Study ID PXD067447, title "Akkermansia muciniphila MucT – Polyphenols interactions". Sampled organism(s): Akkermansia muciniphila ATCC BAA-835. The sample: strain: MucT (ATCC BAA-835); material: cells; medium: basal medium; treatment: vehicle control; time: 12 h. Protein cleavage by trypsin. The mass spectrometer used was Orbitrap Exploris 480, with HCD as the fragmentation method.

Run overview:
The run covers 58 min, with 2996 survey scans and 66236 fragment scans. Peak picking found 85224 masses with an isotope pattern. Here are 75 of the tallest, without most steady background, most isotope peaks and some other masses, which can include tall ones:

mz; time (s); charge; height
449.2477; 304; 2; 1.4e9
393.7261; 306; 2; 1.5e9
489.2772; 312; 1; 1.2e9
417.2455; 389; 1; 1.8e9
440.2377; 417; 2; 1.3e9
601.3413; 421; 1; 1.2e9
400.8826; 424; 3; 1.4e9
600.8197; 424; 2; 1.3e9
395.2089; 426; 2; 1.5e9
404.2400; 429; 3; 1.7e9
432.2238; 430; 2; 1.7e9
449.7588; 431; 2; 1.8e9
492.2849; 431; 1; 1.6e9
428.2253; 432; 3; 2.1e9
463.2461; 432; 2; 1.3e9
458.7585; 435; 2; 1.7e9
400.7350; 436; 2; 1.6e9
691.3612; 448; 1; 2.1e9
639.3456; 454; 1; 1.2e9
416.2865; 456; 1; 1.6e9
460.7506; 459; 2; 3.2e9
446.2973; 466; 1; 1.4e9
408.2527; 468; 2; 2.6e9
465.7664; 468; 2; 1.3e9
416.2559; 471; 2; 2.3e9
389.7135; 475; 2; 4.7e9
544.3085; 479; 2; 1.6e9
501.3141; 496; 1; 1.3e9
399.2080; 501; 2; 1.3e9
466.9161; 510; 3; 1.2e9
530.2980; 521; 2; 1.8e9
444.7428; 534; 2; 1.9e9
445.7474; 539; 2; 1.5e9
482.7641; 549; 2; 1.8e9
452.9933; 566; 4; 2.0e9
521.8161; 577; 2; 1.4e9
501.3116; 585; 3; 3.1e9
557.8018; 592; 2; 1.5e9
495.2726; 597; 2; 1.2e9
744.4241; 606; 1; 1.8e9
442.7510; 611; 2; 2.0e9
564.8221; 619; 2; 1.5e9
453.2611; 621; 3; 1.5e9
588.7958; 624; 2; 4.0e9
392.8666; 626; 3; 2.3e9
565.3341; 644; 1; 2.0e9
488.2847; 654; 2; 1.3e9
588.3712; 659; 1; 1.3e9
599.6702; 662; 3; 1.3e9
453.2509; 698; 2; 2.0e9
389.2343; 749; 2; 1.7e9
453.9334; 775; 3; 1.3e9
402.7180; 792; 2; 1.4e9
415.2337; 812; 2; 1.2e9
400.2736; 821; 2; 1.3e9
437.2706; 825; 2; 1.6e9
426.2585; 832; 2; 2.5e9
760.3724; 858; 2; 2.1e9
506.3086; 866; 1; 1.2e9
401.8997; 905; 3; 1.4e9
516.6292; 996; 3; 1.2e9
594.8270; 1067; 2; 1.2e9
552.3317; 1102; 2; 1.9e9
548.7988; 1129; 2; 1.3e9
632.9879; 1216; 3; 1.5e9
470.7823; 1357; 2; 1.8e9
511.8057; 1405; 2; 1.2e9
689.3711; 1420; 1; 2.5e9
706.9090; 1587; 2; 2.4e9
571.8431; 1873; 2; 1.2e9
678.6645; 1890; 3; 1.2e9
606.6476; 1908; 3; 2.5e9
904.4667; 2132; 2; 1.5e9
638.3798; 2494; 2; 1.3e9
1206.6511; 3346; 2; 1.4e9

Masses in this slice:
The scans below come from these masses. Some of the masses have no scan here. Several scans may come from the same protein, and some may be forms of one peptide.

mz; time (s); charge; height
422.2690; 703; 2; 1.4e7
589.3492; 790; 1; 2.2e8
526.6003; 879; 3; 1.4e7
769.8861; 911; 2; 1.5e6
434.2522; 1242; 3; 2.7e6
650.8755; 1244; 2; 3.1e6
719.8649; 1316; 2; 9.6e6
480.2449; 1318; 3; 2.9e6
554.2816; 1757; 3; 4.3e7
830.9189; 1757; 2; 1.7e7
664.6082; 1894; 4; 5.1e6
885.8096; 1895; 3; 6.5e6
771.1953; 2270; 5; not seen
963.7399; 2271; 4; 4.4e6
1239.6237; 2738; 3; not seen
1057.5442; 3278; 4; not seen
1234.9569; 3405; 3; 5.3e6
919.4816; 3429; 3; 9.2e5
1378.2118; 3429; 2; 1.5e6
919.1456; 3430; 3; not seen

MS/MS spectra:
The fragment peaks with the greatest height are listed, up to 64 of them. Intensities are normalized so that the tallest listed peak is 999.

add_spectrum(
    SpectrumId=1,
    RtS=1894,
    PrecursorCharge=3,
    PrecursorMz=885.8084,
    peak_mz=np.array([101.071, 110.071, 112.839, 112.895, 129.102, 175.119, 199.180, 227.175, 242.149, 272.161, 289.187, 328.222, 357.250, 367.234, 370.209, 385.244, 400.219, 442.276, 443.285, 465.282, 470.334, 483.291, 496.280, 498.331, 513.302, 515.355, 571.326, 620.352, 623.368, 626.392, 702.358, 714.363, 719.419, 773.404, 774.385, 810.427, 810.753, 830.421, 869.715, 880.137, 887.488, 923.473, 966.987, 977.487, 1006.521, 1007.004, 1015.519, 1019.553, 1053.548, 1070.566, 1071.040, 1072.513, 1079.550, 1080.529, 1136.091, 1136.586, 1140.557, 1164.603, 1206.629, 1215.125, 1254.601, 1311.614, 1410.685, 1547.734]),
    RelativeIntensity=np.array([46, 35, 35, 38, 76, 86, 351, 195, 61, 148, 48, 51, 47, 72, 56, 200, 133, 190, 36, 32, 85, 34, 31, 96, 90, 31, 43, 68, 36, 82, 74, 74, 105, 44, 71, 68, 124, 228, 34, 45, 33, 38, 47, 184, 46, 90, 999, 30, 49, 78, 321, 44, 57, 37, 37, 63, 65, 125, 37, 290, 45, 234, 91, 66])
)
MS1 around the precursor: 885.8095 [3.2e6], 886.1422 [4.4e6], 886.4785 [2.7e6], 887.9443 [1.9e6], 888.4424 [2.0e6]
Marked peaks: [(101.071, "immonium Q"), (110.071, "immonium H"), (175.119, "y1"), (199.180, "a2"), (227.175, "b2"), (242.149, "int(LQ)"), (272.161, "int(ITG)"), (328.222, "b3"), (357.250, "a4"), (367.234, "b4-H2O"), (370.209, "int(PSGK)"), (385.244, "b4"), (400.219, "int(TGLQ)"), (442.276, "y4"), (470.334, "a5"), (483.291, "int(PSGKL)"), (498.331, "b5"), (571.326, "y5"), (620.352, "int(PSGKLH)"), (623.368, "b12^2"), (626.392, "b6"), (702.358, "y6"), (773.404, "y7"), (774.385, "y14^2"), (830.421, "y8"), (880.137, "precursor-NH3^3"), (923.473, "y17^2"), (966.987, "y18^2"), (977.487, "y9"), (1006.521, "y19-H2O^2"), (1007.004, "y19-NH3^2"), (1015.519, "y19^2"), (1071.040, "y20-NH3^2"), (1079.550, "y20^2"), (1136.091, "y21^2"), (1136.586, "y21^2 isotope"), (1140.557, "y10"), (1164.603, "y22^2"), (1206.629, "y23-NH3^2"), (1215.125, "y23^2"), (1254.601, "y11"), (1311.614, "y12"), (1410.685, "y13"), (1547.734, "y14")]
First choice: IITGLQPSGKLHVGNYFGAMEPAVR
P(correct): 99%
From: Tryptophan--tRNA ligase (trpS, B2ULC6)

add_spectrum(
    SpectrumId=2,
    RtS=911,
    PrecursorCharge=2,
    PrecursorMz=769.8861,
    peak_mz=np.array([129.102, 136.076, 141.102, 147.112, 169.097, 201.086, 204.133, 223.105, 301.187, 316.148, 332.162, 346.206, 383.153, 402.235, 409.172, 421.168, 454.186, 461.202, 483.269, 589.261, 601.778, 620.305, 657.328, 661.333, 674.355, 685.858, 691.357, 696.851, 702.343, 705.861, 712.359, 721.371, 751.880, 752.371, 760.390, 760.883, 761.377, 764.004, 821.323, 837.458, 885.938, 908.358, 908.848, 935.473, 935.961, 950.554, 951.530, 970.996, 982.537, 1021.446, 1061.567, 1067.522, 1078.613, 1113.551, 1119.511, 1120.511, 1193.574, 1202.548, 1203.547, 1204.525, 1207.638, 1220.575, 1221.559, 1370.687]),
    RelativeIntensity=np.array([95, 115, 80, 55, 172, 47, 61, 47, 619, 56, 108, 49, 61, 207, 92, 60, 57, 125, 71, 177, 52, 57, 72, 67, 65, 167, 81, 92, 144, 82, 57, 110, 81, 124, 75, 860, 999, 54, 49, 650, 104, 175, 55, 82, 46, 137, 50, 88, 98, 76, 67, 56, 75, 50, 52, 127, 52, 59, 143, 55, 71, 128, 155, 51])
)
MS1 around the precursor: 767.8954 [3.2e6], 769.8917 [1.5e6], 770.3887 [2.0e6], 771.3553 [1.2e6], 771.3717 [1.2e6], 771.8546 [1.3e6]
Marked peaks: [(129.102, "y1-H2O"), (141.102, "int(PA-CO)"), (147.112, "y1"), (169.097, "int(PA)"), (201.086, "int(AE)"), (204.133, "y2"), (301.187, "y3"), (402.235, "y4"), (409.172, "b4-NH3"), (454.186, "b9-H2O^2"), (657.328, "y13^2"), (696.851, "y14-H2O^2"), (705.861, "y14^2"), (760.883, "precursor-H2O^2"), (761.377, "precursor-NH3^2"), (821.323, "b8-NH3"), (908.358, "b9-NH3"), (982.537, "y10"), (1021.446, "b10-NH3"), (1113.551, "y11"), (1119.511, "b11-H2O"), (1120.511, "b11-NH3"), (1220.575, "b12-H2O"), (1221.559, "b12-NH3")]
First choice: QPAEMSGHSLVTPGK
P(correct): 99%
From: 2,3-bisphosphoglycerate-independent phosphoglycerate mutase (gpmI, B2UMU5)

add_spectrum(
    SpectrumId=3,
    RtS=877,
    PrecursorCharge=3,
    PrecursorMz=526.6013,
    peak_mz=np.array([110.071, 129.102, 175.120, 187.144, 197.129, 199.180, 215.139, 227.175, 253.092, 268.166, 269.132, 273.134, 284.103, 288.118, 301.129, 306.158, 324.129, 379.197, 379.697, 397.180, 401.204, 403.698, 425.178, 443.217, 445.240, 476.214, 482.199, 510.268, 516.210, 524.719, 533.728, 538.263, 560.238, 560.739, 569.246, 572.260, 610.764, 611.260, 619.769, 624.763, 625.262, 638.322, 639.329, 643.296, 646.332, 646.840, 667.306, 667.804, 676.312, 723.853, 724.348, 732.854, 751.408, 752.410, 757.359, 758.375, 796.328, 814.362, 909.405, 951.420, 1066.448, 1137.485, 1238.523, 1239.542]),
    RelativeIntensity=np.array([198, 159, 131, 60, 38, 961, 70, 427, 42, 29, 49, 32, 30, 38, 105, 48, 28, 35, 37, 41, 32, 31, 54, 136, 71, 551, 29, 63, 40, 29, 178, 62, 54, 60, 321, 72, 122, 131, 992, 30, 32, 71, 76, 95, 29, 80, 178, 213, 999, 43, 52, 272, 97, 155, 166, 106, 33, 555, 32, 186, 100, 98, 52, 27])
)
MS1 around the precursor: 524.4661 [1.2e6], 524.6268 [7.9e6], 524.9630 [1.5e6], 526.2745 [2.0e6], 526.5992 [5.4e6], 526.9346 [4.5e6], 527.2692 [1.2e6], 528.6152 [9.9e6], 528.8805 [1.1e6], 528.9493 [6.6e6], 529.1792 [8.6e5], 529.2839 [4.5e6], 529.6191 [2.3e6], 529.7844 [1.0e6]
Marked peaks: [(110.071, "immonium H"), (175.120, "y1"), (187.144, "int(IT-CO)"), (197.129, "int(IT-H2O)"), (199.180, "a2"), (215.139, "int(IT)"), (227.175, "b2"), (253.092, "int(DH)"), (288.118, "int(TAD)"), (306.158, "y2"), (324.129, "int(ADH)"), (401.204, "int(ITAD)"), (425.178, "int(TADH)"), (443.217, "y3"), (476.214, "y8^2"), (524.719, "y9-H2O^2"), (533.728, "y9^2"), (560.238, "y10-H2O^2"), (560.739, "y10-H2O^2 isotope"), (569.246, "y10^2"), (572.260, "y4"), (610.764, "y11-H2O^2"), (611.260, "y11-NH3^2"), (619.769, "y11^2"), (643.296, "y5"), (667.306, "y12-H2O^2"), (667.804, "y12-NH3^2"), (676.312, "y12^2"), (723.853, "y13-H2O^2"), (732.854, "y13^2"), (814.362, "y7"), (951.420, "y8"), (1066.448, "y9"), (1137.485, "y10"), (1238.523, "y11")]
First choice: LLITADHGNAEHMR
P(correct): 99%
From: 2,3-bisphosphoglycerate-independent phosphoglycerate mutase (gpmI, B2UMU5)

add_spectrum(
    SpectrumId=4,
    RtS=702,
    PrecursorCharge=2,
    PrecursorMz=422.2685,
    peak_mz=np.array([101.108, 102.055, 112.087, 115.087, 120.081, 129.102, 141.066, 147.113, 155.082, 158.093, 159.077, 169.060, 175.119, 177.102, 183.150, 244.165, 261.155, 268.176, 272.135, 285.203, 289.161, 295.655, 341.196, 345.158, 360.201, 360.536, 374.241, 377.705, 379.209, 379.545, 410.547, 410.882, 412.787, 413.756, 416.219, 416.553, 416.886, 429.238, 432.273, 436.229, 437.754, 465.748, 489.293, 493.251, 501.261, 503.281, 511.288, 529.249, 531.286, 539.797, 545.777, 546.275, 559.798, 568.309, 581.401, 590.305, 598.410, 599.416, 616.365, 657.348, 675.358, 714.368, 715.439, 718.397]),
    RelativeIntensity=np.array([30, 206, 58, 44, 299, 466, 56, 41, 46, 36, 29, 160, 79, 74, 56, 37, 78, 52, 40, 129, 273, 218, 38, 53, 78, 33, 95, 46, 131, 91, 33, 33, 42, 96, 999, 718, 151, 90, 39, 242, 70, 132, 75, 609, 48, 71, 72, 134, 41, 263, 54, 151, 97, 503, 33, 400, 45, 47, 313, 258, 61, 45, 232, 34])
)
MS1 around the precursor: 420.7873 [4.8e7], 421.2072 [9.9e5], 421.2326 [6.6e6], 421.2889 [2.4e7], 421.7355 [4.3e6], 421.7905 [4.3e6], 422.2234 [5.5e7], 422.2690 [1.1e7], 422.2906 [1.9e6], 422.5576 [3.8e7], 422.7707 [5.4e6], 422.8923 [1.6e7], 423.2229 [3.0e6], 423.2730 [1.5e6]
Marked peaks: [(101.108, "a1"), (102.055, "immonium E"), (129.102, "y1-H2O"), (147.113, "y1"), (261.155, "y3"), (374.241, "y4"), (413.756, "precursor-NH3^2"), (503.281, "y5"), (616.365, "y6"), (715.439, "y7")]
First choice: KVLELGGK
P(correct): 90%
From: 2,3-bisphosphoglycerate-independent phosphoglycerate mutase (gpmI, B2UMU5)
Looks chimeric with: EGGFRKPGFGGR/3 at m/z 422.22, with y1 175.119, y3 289.161, y4 436.229, y5 493.251, y6 590.305, b6 675.358, y7 718.397

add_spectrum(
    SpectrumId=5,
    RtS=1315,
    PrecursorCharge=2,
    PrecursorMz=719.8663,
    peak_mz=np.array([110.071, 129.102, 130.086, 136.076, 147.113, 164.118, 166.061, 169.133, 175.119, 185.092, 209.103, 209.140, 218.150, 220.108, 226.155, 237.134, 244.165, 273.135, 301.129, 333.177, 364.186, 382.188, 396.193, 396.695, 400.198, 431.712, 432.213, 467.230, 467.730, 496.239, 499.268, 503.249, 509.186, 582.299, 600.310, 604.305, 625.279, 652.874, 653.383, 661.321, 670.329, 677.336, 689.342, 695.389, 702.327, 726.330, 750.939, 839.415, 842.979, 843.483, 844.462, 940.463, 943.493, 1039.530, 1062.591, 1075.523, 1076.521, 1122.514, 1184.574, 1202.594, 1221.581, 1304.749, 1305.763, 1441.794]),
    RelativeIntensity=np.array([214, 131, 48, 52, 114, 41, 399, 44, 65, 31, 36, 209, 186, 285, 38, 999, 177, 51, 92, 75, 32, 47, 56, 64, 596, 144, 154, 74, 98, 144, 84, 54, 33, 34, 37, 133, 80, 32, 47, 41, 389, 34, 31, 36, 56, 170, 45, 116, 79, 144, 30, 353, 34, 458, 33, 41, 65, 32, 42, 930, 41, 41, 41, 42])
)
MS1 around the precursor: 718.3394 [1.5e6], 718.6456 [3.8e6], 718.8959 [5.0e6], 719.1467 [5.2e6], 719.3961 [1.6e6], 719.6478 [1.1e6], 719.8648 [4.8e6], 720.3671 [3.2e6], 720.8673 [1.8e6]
Marked peaks: [(110.071, "immonium H"), (129.102, "y1-H2O"), (130.086, "y1-NH3"), (136.076, "immonium Y"), (147.113, "y1"), (209.140, "a2"), (218.150, "y2"), (237.134, "b2"), (273.135, "int(HY-CO)"), (301.129, "int(HY)"), (333.177, "y3"), (364.186, "int(YVT)"), (382.188, "b3-H2O"), (400.198, "b3"), (496.239, "y4"), (499.268, "b4"), (509.186, "int(TEYD)"), (582.299, "b5-H2O"), (600.310, "b5"), (625.279, "y5"), (661.321, "y11-H2O^2"), (670.329, "y11^2"), (695.389, "b6-H2O"), (726.330, "y6"), (839.415, "y7"), (940.463, "y8"), (943.493, "b8"), (1039.530, "y9"), (1184.574, "y10-H2O"), (1202.594, "y10"), (1221.581, "b10")]
First choice: VHYVTLTEYDAK
P(correct): 99%
From: 2,3-bisphosphoglycerate-independent phosphoglycerate mutase (gpmI, B2UMU5)

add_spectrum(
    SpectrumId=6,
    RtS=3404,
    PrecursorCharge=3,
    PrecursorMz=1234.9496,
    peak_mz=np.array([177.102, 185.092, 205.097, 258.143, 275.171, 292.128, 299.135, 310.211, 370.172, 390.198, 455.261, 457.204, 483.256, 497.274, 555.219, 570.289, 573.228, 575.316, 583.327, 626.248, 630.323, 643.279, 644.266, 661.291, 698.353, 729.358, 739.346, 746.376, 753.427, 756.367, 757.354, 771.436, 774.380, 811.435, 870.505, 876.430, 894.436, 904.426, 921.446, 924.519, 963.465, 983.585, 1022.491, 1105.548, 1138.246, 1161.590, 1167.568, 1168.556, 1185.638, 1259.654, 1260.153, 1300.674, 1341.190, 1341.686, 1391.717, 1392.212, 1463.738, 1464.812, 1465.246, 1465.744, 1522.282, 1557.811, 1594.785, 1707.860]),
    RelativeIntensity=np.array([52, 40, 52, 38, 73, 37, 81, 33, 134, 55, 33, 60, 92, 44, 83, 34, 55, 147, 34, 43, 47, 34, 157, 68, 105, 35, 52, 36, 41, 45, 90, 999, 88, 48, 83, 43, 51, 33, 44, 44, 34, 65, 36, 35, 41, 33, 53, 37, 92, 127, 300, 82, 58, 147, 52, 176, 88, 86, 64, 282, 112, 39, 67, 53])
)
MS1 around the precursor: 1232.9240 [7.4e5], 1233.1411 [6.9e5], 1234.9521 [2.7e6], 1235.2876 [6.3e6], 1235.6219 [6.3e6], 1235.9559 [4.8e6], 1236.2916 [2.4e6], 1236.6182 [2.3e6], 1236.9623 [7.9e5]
Marked peaks: [(177.102, "a2"), (185.092, "int(SP)"), (205.097, "b2"), (258.143, "y2-NH3"), (275.171, "y2"), (292.128, "b3"), (299.135, "int(PSN)"), (310.211, "int(PVL)"), (370.172, "int(PSNA)"), (390.198, "y3"), (483.256, "int(PSNAL)"), (497.274, "int(PVGKD)"), (573.228, "b6-NH3"), (575.316, "y5"), (583.327, "int(PVLMAA)"), (630.323, "int(PSNALF)"), (643.279, "b7-H2O"), (644.266, "b7-NH3"), (661.291, "b7"), (753.427, "y7-H2O"), (756.367, "b8-H2O"), (757.354, "b8-NH3"), (771.436, "y7"), (774.380, "b8"), (870.505, "y8"), (904.426, "b9-NH3"), (921.446, "b9"), (983.585, "y9"), (1022.491, "b10"), (1161.590, "y21^2"), (1185.638, "y11"), (1259.654, "y23^2"), (1260.153, "y23^2 isotope"), (1300.674, "y12"), (1341.190, "y24^2"), (1341.686, "y24^2 isotope"), (1391.717, "y25^2"), (1463.738, "y13"), (1465.246, "y26^2"), (1594.785, "y14"), (1707.860, "y15")]
First choice: GFSPSNALFTYPVLMAADILMYDSDLVPVGKDQK
P(correct): 99%
From: Tryptophan--tRNA ligase (trpS, B2ULC6)

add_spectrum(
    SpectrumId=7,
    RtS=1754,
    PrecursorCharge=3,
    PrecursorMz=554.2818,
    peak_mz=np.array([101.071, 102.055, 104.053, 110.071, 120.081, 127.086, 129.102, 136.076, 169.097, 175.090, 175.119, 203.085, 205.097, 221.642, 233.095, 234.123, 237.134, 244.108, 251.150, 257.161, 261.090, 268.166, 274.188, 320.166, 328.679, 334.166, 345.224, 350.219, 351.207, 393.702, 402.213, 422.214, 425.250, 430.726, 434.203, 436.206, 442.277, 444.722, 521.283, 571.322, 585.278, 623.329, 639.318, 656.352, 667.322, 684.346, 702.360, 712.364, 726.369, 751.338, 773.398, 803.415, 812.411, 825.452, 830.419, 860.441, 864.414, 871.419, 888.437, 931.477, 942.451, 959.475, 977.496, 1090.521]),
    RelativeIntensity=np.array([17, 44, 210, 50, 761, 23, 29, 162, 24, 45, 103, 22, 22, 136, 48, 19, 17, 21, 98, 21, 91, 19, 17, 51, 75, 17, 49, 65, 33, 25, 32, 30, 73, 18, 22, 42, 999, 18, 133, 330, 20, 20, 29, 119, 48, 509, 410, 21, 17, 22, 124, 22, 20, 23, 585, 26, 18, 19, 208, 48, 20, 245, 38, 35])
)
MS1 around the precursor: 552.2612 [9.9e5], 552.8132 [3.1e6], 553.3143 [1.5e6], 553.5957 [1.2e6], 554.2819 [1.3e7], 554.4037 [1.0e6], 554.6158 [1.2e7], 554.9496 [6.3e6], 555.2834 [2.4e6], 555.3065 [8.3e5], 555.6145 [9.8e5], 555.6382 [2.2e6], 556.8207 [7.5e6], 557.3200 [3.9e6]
Relative to scan 1, this peptide measures about 994.58 Da lighter. The peaks in common include scan 1's y1, y4, y5, y6, y7, y8 and y9.
Marked peaks: [(102.055, "immonium E"), (104.053, "immonium M"), (110.071, "immonium H"), (120.081, "immonium F"), (136.076, "immonium Y"), (169.097, "int(PA)"), (175.090, "int(AM-CO)"), (175.119, "y1"), (203.085, "int(AM)"), (205.097, "int(FG)"), (221.642, "y4^2"), (233.095, "int(ME-CO)"), (237.134, "int(HV)"), (251.150, "b2"), (257.161, "y2-NH3"), (261.090, "int(ME)"), (268.166, "int(PAV)"), (274.188, "y2"), (334.166, "b6-NH3^2"), (345.224, "y3"), (350.219, "b3"), (425.250, "y4-NH3"), (434.203, "int(VGNY)"), (436.206, "b8-NH3^2"), (442.277, "y4"), (444.722, "b8^2"), (521.283, "b5"), (571.322, "y5"), (656.352, "a6"), (667.322, "b6-NH3"), (684.346, "b6"), (702.360, "y6"), (773.398, "y7"), (812.411, "y8-H2O"), (830.419, "y8"), (860.441, "a8"), (888.437, "b8"), (931.477, "a9"), (942.451, "b9-NH3"), (959.475, "b9"), (977.496, "y9"), (1090.521, "b10")]
First choice: LHVGNYFGAMEPAVR
P(correct): 99%
From: Tryptophan--tRNA ligase (trpS, B2ULC6)

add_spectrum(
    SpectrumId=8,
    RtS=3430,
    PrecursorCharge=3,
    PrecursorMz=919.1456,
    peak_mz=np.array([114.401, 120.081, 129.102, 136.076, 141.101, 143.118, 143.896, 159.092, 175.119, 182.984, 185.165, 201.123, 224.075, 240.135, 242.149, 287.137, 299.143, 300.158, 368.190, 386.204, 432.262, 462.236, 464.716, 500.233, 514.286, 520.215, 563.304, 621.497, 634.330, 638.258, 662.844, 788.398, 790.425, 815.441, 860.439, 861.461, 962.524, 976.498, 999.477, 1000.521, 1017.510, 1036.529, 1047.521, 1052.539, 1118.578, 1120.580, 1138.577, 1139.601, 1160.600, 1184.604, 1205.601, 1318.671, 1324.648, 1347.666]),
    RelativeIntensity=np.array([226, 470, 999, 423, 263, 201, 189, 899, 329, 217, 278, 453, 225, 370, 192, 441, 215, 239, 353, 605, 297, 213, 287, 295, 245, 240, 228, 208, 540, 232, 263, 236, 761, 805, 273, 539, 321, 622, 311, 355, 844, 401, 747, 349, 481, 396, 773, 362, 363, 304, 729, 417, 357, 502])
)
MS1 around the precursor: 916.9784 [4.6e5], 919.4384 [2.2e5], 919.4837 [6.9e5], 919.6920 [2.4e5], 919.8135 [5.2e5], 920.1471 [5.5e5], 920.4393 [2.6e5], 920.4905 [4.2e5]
Marked peaks: [(159.092, "immonium W"), (175.119, "y1"), (287.137, "b3"), (368.190, "b4-H2O"), (386.204, "b4"), (815.441, "y7"), (1017.510, "y9"), (1118.578, "y10"), (1120.580, "b11-H2O"), (1138.577, "b11"), (1205.601, "y11"), (1318.671, "y12"), (1324.648, "b12")]
First choice: QSAVPEVNELAWILSTVCPMGLLER
P(correct): 90%
From: Tryptophan--tRNA ligase (trpS, B2ULC6)

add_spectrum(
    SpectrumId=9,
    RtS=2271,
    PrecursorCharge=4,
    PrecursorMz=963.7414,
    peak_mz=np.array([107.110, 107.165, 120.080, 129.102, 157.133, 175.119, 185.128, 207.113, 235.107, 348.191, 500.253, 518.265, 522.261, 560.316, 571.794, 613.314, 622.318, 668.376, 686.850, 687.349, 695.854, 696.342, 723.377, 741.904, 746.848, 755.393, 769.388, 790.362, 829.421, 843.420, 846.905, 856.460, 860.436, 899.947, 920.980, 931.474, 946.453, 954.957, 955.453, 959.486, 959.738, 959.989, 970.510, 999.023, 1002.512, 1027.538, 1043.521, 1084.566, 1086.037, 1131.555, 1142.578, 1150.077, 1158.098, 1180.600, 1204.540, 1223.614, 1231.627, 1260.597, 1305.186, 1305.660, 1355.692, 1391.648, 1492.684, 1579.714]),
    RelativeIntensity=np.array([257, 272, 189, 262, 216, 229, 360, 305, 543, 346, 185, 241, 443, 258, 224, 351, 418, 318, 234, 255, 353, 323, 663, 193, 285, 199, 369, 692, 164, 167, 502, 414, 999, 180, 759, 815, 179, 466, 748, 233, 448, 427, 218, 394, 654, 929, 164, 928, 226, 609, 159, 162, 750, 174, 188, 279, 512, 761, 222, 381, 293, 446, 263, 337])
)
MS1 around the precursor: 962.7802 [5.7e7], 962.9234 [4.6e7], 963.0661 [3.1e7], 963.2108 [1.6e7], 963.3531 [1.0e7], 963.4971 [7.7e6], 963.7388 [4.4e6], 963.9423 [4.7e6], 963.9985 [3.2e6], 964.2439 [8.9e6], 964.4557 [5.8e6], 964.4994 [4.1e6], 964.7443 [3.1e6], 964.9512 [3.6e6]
Marked peaks: [(120.080, "immonium F"), (157.133, "a2"), (175.119, "y1"), (185.128, "b2"), (522.261, "b9^2"), (571.794, "b10^2"), (613.314, "b11-H2O^2"), (622.318, "b11^2"), (668.376, "y12^2"), (686.850, "b12-H2O^2"), (687.349, "b12-NH3^2"), (695.854, "b12^2"), (723.377, "y20^3"), (741.904, "y13^2"), (769.388, "b13^2"), (856.460, "y15^2"), (899.947, "b15^2"), (920.980, "y16^2"), (959.486, "precursor-NH3^4"), (959.738, "precursor-NH3^4 isotope"), (959.989, "precursor-NH3^4 2nd isotope"), (970.510, "y17^2"), (999.023, "y18^2"), (1027.538, "y19^2"), (1043.521, "b9"), (1084.566, "y20^2"), (1142.578, "b10"), (1158.098, "y21^2"), (1231.627, "y22^2"), (1305.186, "y23^2"), (1355.692, "y24^2"), (1391.648, "b25-H2O^2")]
First choice: IAETEKYAHVTFFFNGGVETQFPGEDRILVPSPR
P(correct): 90%
From: 2,3-bisphosphoglycerate-independent phosphoglycerate mutase (gpmI, B2UMU5)
Looks chimeric with: SFISTMEEAAHYNSLAR/2 at m/z 963.95, with b2 235.107, b3 348.191, y5 560.316, y7 860.436, y8 931.474, y9 1002.512, y10 1131.555, y11 1260.597, y13 1492.684, y14 1579.714

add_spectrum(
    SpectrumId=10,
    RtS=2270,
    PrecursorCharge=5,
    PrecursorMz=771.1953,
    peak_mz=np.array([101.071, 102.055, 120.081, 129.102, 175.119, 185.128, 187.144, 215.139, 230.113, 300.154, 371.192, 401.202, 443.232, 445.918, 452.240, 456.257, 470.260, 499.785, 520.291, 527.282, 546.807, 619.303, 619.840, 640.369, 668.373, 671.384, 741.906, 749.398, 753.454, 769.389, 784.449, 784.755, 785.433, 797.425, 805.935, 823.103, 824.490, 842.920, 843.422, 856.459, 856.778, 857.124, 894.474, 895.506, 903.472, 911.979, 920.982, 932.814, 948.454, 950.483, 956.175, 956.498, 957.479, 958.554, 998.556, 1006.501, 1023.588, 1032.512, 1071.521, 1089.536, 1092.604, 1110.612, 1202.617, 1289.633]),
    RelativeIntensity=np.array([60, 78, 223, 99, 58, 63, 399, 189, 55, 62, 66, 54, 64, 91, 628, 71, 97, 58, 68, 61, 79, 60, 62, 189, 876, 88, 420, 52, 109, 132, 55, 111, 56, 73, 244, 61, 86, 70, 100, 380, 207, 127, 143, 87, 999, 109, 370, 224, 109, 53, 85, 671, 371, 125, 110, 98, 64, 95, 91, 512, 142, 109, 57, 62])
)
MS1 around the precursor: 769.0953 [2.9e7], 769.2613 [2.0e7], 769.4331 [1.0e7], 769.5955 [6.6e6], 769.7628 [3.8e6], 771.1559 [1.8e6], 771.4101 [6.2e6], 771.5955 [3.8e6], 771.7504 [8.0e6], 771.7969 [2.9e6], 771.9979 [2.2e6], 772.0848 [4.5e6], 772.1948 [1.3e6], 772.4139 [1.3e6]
The same neutral mass as scan 9, in a different charge state and at about the same time. Shared peaks include scan 9's b2, b13^2, y1, y12^2, y13^2, y15^2 and y16^2.
Marked peaks: [(101.071, "immonium Q"), (102.055, "immonium E"), (120.081, "immonium F"), (175.119, "y1"), (185.128, "b2"), (445.918, "y12^3"), (456.257, "y4"), (619.303, "b16^3"), (619.840, "y11^2"), (668.373, "y12^2"), (741.906, "y13^2"), (769.389, "b13^2"), (797.425, "y14-NH3^2"), (805.935, "y14^2"), (842.920, "b14^2"), (843.422, "b14^2 isotope"), (856.459, "y15^2"), (911.979, "y16-H2O^2"), (920.982, "y16^2"), (948.454, "b17-NH3^2"), (1006.501, "b18^2")]
First choice: IAETEKYAHVTFFFNGGVETQFPGEDRILVPSPR
P(correct): 90%
From: 2,3-bisphosphoglycerate-independent phosphoglycerate mutase (gpmI, B2UMU5)
Looks chimeric with: IGEAVGIIAAQSIGEPGTQLTMR/3 at m/z 771.42, with b3 300.154, b4 371.192, b5 470.260, y4 520.291, b6 527.282, b7 640.369, y6 749.398, b8 753.454, b9 824.490, y8 903.472, b11 1023.588, y9 1032.512, y10 1089.536, b12 1110.612, y11 1202.617

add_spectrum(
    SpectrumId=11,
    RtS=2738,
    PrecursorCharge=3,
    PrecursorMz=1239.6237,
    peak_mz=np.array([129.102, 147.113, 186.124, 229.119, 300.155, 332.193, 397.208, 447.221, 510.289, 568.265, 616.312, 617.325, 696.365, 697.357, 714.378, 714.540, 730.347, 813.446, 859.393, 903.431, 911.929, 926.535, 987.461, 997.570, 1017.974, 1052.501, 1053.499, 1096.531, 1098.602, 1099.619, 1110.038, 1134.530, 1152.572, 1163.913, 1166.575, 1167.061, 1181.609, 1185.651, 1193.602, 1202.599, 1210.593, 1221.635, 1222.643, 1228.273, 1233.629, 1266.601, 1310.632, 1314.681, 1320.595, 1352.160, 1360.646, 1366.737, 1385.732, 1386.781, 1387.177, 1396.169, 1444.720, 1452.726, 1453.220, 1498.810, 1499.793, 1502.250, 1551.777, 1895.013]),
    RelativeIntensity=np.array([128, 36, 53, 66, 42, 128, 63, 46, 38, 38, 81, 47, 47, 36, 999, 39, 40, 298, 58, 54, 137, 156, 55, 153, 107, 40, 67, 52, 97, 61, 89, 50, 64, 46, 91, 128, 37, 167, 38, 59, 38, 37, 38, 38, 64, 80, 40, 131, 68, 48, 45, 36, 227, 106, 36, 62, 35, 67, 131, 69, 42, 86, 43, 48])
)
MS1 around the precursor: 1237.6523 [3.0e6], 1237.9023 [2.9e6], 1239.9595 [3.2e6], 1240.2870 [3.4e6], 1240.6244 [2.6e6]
Marked peaks: [(129.102, "y1-H2O"), (147.113, "y1"), (186.124, "int(GK)"), (229.119, "b2"), (300.155, "b3"), (332.193, "y3"), (397.208, "int(LPDA)"), (447.221, "y4"), (616.312, "b6"), (617.325, "y6"), (696.365, "y7-H2O"), (697.357, "y7-NH3"), (714.378, "y7"), (730.347, "b7"), (813.446, "y8"), (859.393, "b8"), (911.929, "b17^2"), (926.535, "y9"), (987.461, "b9"), (997.570, "y10"), (1017.974, "b19^2"), (1053.499, "b20^2"), (1098.602, "y11"), (1110.038, "b21^2"), (1134.530, "b10"), (1166.575, "b22^2"), (1185.651, "y12"), (1233.629, "precursor-H2O^3"), (1266.601, "b24^2"), (1314.681, "y13"), (1320.595, "b12"), (1352.160, "b26-NH3^2"), (1360.646, "b26^2"), (1385.732, "y14"), (1387.177, "b27-H2O^2"), (1396.169, "b27^2"), (1452.726, "b28^2"), (1453.220, "b28^2 isotope"), (1498.810, "y15"), (1502.250, "b29^2"), (1895.013, "y19")]
First choice: DLAGKMNEQFGEGTCKLPDALIAESTAIVPGLDGQK
P(correct): 99%
From: Tryptophan--tRNA ligase (trpS, B2ULC6)

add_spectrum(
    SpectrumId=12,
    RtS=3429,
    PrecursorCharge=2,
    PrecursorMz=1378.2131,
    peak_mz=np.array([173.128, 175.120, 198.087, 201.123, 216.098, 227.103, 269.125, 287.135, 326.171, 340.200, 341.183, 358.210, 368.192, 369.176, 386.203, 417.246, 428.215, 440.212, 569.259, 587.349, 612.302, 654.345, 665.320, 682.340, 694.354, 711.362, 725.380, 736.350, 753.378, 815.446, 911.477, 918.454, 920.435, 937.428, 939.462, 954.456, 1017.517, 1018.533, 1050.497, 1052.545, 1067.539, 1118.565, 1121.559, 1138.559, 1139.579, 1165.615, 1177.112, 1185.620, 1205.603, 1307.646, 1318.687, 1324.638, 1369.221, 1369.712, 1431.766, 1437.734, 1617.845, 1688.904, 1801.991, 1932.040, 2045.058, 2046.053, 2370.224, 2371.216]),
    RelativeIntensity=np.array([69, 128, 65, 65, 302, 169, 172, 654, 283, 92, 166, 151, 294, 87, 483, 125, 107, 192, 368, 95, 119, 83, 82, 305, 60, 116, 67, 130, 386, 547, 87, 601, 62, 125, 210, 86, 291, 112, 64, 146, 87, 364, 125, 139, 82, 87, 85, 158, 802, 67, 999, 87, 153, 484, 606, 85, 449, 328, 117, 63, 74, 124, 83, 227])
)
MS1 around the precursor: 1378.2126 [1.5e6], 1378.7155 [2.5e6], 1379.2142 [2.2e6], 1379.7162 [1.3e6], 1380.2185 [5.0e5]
Same neutral mass as scan 8, in a different charge state and at about the same time. Shared peaks include that scan's b11, b12, y1, y7, y9, y10, y11 and y12.
Marked peaks: [(173.128, "int(LS-CO)"), (175.120, "y1"), (198.087, "b2-H2O"), (201.123, "int(LS)"), (216.098, "b2"), (227.103, "int(PE)"), (269.125, "b3-H2O"), (287.135, "b3"), (326.171, "int(VPE)"), (358.210, "a4"), (368.192, "b4-H2O"), (369.176, "b4-NH3"), (386.203, "b4"), (417.246, "y3"), (428.215, "int(NELA)"), (440.212, "int(PEVN)"), (569.259, "int(PEVNE)"), (587.349, "y5"), (612.302, "b6"), (682.340, "int(PEVNEL)"), (711.362, "b7"), (815.446, "y7"), (918.454, "y8"), (937.428, "b9-NH3"), (954.456, "b9"), (1017.517, "y9"), (1050.497, "b10-NH3"), (1067.539, "b10"), (1118.565, "y10"), (1121.559, "b11-NH3"), (1138.559, "b11"), (1177.112, "y21-NH3^2"), (1185.620, "y21^2"), (1205.603, "y11"), (1307.646, "b12-NH3"), (1318.687, "y12"), (1324.638, "b12"), (1369.221, "precursor-H2O^2"), (1369.712, "precursor-NH3^2"), (1431.766, "y13"), (1437.734, "b13"), (1617.845, "y14"), (1688.904, "y15"), (1801.991, "y16"), (2045.058, "y18"), (2046.053, "y18 isotope"), (2370.224, "y21"), (2371.216, "y21 isotope")]
First choice: QSAVPEVNELAWILSTVCPMGLLER
P(correct): 99%
From: Tryptophan--tRNA ligase (trpS, B2ULC6)

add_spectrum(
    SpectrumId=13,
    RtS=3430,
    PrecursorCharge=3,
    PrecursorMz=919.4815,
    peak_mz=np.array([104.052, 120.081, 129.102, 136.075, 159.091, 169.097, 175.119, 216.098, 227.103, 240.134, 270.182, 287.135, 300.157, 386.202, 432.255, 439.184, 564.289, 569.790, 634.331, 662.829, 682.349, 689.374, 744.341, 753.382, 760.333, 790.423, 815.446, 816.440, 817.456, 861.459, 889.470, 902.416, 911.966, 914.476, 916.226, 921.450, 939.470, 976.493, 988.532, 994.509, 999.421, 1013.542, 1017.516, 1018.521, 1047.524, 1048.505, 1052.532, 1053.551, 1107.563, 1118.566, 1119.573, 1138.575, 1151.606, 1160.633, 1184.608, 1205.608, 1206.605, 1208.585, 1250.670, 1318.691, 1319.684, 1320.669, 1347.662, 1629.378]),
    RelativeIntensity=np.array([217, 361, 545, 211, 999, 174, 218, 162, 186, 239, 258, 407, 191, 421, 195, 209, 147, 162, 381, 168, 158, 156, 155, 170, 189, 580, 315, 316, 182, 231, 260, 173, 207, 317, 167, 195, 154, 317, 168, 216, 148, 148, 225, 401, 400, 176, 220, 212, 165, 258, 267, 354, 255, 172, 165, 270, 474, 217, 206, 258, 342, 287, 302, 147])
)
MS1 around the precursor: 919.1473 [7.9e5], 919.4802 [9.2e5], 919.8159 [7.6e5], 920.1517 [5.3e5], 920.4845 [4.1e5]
Marked peaks: [(104.052, "immonium M"), (159.091, "immonium W"), (175.119, "y1"), (216.098, "b2"), (287.135, "b3"), (386.202, "b4"), (815.446, "y7"), (1017.516, "y9"), (1018.521, "y9 isotope"), (1118.566, "y10"), (1119.573, "y10 isotope"), (1138.575, "b11"), (1205.608, "y11"), (1206.605, "y11 isotope"), (1318.691, "y12"), (1319.684, "y12 isotope")]
First choice: QSAVPEVNELAWILSTVCPMGLLER selected as M+1
P(correct): 90%
From: Tryptophan--tRNA ligase (trpS, B2ULC6)

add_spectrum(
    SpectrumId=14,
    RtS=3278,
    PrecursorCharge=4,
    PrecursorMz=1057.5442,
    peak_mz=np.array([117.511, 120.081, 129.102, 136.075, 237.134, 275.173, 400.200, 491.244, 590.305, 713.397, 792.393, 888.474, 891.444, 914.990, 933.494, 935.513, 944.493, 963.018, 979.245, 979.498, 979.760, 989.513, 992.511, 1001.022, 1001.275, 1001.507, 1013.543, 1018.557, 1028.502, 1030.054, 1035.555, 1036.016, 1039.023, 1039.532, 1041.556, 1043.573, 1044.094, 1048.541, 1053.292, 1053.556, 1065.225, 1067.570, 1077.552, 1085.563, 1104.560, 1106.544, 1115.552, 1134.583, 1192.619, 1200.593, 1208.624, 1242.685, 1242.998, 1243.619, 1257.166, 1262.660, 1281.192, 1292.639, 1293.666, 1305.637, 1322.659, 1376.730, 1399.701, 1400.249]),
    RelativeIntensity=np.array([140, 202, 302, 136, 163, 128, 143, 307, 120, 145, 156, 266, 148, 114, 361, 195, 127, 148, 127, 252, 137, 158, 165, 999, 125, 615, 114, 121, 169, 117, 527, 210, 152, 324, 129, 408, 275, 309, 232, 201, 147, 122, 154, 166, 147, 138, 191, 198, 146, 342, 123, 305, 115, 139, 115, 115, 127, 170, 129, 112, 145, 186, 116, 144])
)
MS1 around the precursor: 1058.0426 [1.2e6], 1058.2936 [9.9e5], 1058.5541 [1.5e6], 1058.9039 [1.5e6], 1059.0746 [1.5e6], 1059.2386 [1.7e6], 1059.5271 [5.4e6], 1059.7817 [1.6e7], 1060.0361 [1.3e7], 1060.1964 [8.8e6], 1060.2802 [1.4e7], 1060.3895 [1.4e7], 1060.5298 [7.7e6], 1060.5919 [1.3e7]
Marked peaks: [(120.081, "immonium F"), (129.102, "y1-H2O"), (136.075, "immonium Y"), (237.134, "b2"), (275.173, "y3"), (400.200, "b3"), (491.244, "y5"), (590.305, "y6"), (713.397, "b6"), (792.393, "b13^2"), (888.474, "y9"), (989.513, "b17^2"), (1035.555, "y10"), (1039.023, "b18^2"), (1039.532, "b18^2 isotope"), (1053.292, "precursor-NH3^4"), (1106.544, "b9"), (1243.619, "y33^3"), (1262.660, "y12"), (1292.639, "b11"), (1305.637, "b22^2"), (1322.659, "y24^2"), (1376.730, "y13")]
First choice: VHYVTLTEYDAKYPSPIVFEQEQLNNIFGQIVSEAGK
P(correct): 90%
From: 2,3-bisphosphoglycerate-independent phosphoglycerate mutase (gpmI, B2UMU5)

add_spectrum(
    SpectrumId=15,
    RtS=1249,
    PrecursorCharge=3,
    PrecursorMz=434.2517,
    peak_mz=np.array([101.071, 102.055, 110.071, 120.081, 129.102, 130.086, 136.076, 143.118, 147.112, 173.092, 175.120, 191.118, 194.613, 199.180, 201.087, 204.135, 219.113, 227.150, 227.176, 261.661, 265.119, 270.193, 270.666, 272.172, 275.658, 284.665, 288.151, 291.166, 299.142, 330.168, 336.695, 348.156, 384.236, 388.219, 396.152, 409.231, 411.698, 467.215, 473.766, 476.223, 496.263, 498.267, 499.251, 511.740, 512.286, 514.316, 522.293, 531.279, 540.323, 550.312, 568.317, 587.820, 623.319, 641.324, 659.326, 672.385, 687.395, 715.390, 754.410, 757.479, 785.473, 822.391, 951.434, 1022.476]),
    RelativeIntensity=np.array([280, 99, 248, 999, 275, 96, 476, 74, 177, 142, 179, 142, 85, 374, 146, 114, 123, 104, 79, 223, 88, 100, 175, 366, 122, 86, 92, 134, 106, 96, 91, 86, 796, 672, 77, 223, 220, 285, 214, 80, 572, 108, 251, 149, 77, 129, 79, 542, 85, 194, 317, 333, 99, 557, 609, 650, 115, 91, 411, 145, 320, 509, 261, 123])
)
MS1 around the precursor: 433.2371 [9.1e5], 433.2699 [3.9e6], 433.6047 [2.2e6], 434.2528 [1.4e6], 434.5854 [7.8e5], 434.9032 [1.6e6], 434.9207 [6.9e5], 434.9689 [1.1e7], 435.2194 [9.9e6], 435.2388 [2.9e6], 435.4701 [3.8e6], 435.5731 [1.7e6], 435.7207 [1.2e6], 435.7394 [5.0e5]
Marked peaks: [(101.071, "immonium Q"), (129.102, "y1-H2O"), (130.086, "y1-NH3"), (147.112, "y1"), (194.613, "y4^2"), (204.135, "y2"), (288.151, "b2"), (291.166, "y3"), (336.695, "b6^2"), (384.236, "b7-H2O^2"), (388.219, "y4"), (498.267, "y5-H2O"), (499.251, "y5-NH3"), (514.316, "b4"), (672.385, "b6"), (757.479, "a7"), (785.473, "b7")]
First choice: MRIITGLQPSGK
P(correct): 99%
From: Tryptophan--tRNA ligase (trpS, B2ULC6)
Looks chimeric with: LRNPSFAEYYSHPR/4 at m/z 434.97, with y1 175.120, b2 270.193, y2 272.172, y3 409.231, y4 496.263, b5 568.317, y5 659.326, b6 715.390, y6 822.391, y7 951.434, y8 1022.476

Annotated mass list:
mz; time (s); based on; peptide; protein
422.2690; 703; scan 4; KVLELGGK; gpmI
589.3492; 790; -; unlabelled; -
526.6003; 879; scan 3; LLITADHGNAEHMR; gpmI
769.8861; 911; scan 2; QPAEMSGHSLVTPGK; gpmI
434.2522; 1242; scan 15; MRIITGLQPSGK; trpS
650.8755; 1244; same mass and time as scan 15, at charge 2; MRIITGLQPSGK; trpS
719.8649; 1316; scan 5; VHYVTLTEYDAK; gpmI
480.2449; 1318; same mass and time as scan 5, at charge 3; VHYVTLTEYDAK; gpmI
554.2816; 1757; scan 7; LHVGNYFGAMEPAVR; trpS
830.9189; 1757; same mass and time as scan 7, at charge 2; LHVGNYFGAMEPAVR; trpS
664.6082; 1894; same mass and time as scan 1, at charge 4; IITGLQPSGKLHVGNYFGAMEPAVR; trpS
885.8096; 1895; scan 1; IITGLQPSGKLHVGNYFGAMEPAVR; trpS
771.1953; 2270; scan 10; IAETEKYAHVTFFFNGGVETQFPGEDRILVPSPR; gpmI
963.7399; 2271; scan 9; IAETEKYAHVTFFFNGGVETQFPGEDRILVPSPR; gpmI
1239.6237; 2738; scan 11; DLAGKMNEQFGEGTCKLPDALIAESTAIVPGLDGQK; trpS
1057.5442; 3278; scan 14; VHYVTLTEYDAKYPSPIVFEQEQLNNIFGQIVSEAGK; gpmI
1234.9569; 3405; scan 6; GFSPSNALFTYPVLMAADILMYDSDLVPVGKDQK; trpS
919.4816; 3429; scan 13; QSAVPEVNELAWILSTVCPMGLLER selected as M+1; trpS
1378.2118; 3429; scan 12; QSAVPEVNELAWILSTVCPMGLLER; trpS
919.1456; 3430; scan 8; QSAVPEVNELAWILSTVCPMGLLER; trpS

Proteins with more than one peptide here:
- Scans 1, 6, 7, 8, 11, 12, 13 and 15: 6 peptides of Tryptophan--tRNA ligase (trpS, B2ULC6). These scans cover residues 1-27, 79-103, 114-147 and 155-190 of its 321 residues.
- Scans 2, 3, 4, 5, 9, 10 and 14: 6 peptides of 2,3-bisphosphoglycerate-independent phosphoglycerate mutase (gpmI, B2UMU5). These scans cover residues 290-326, 331-364, 430-451 and 500-514 of its 514 residues.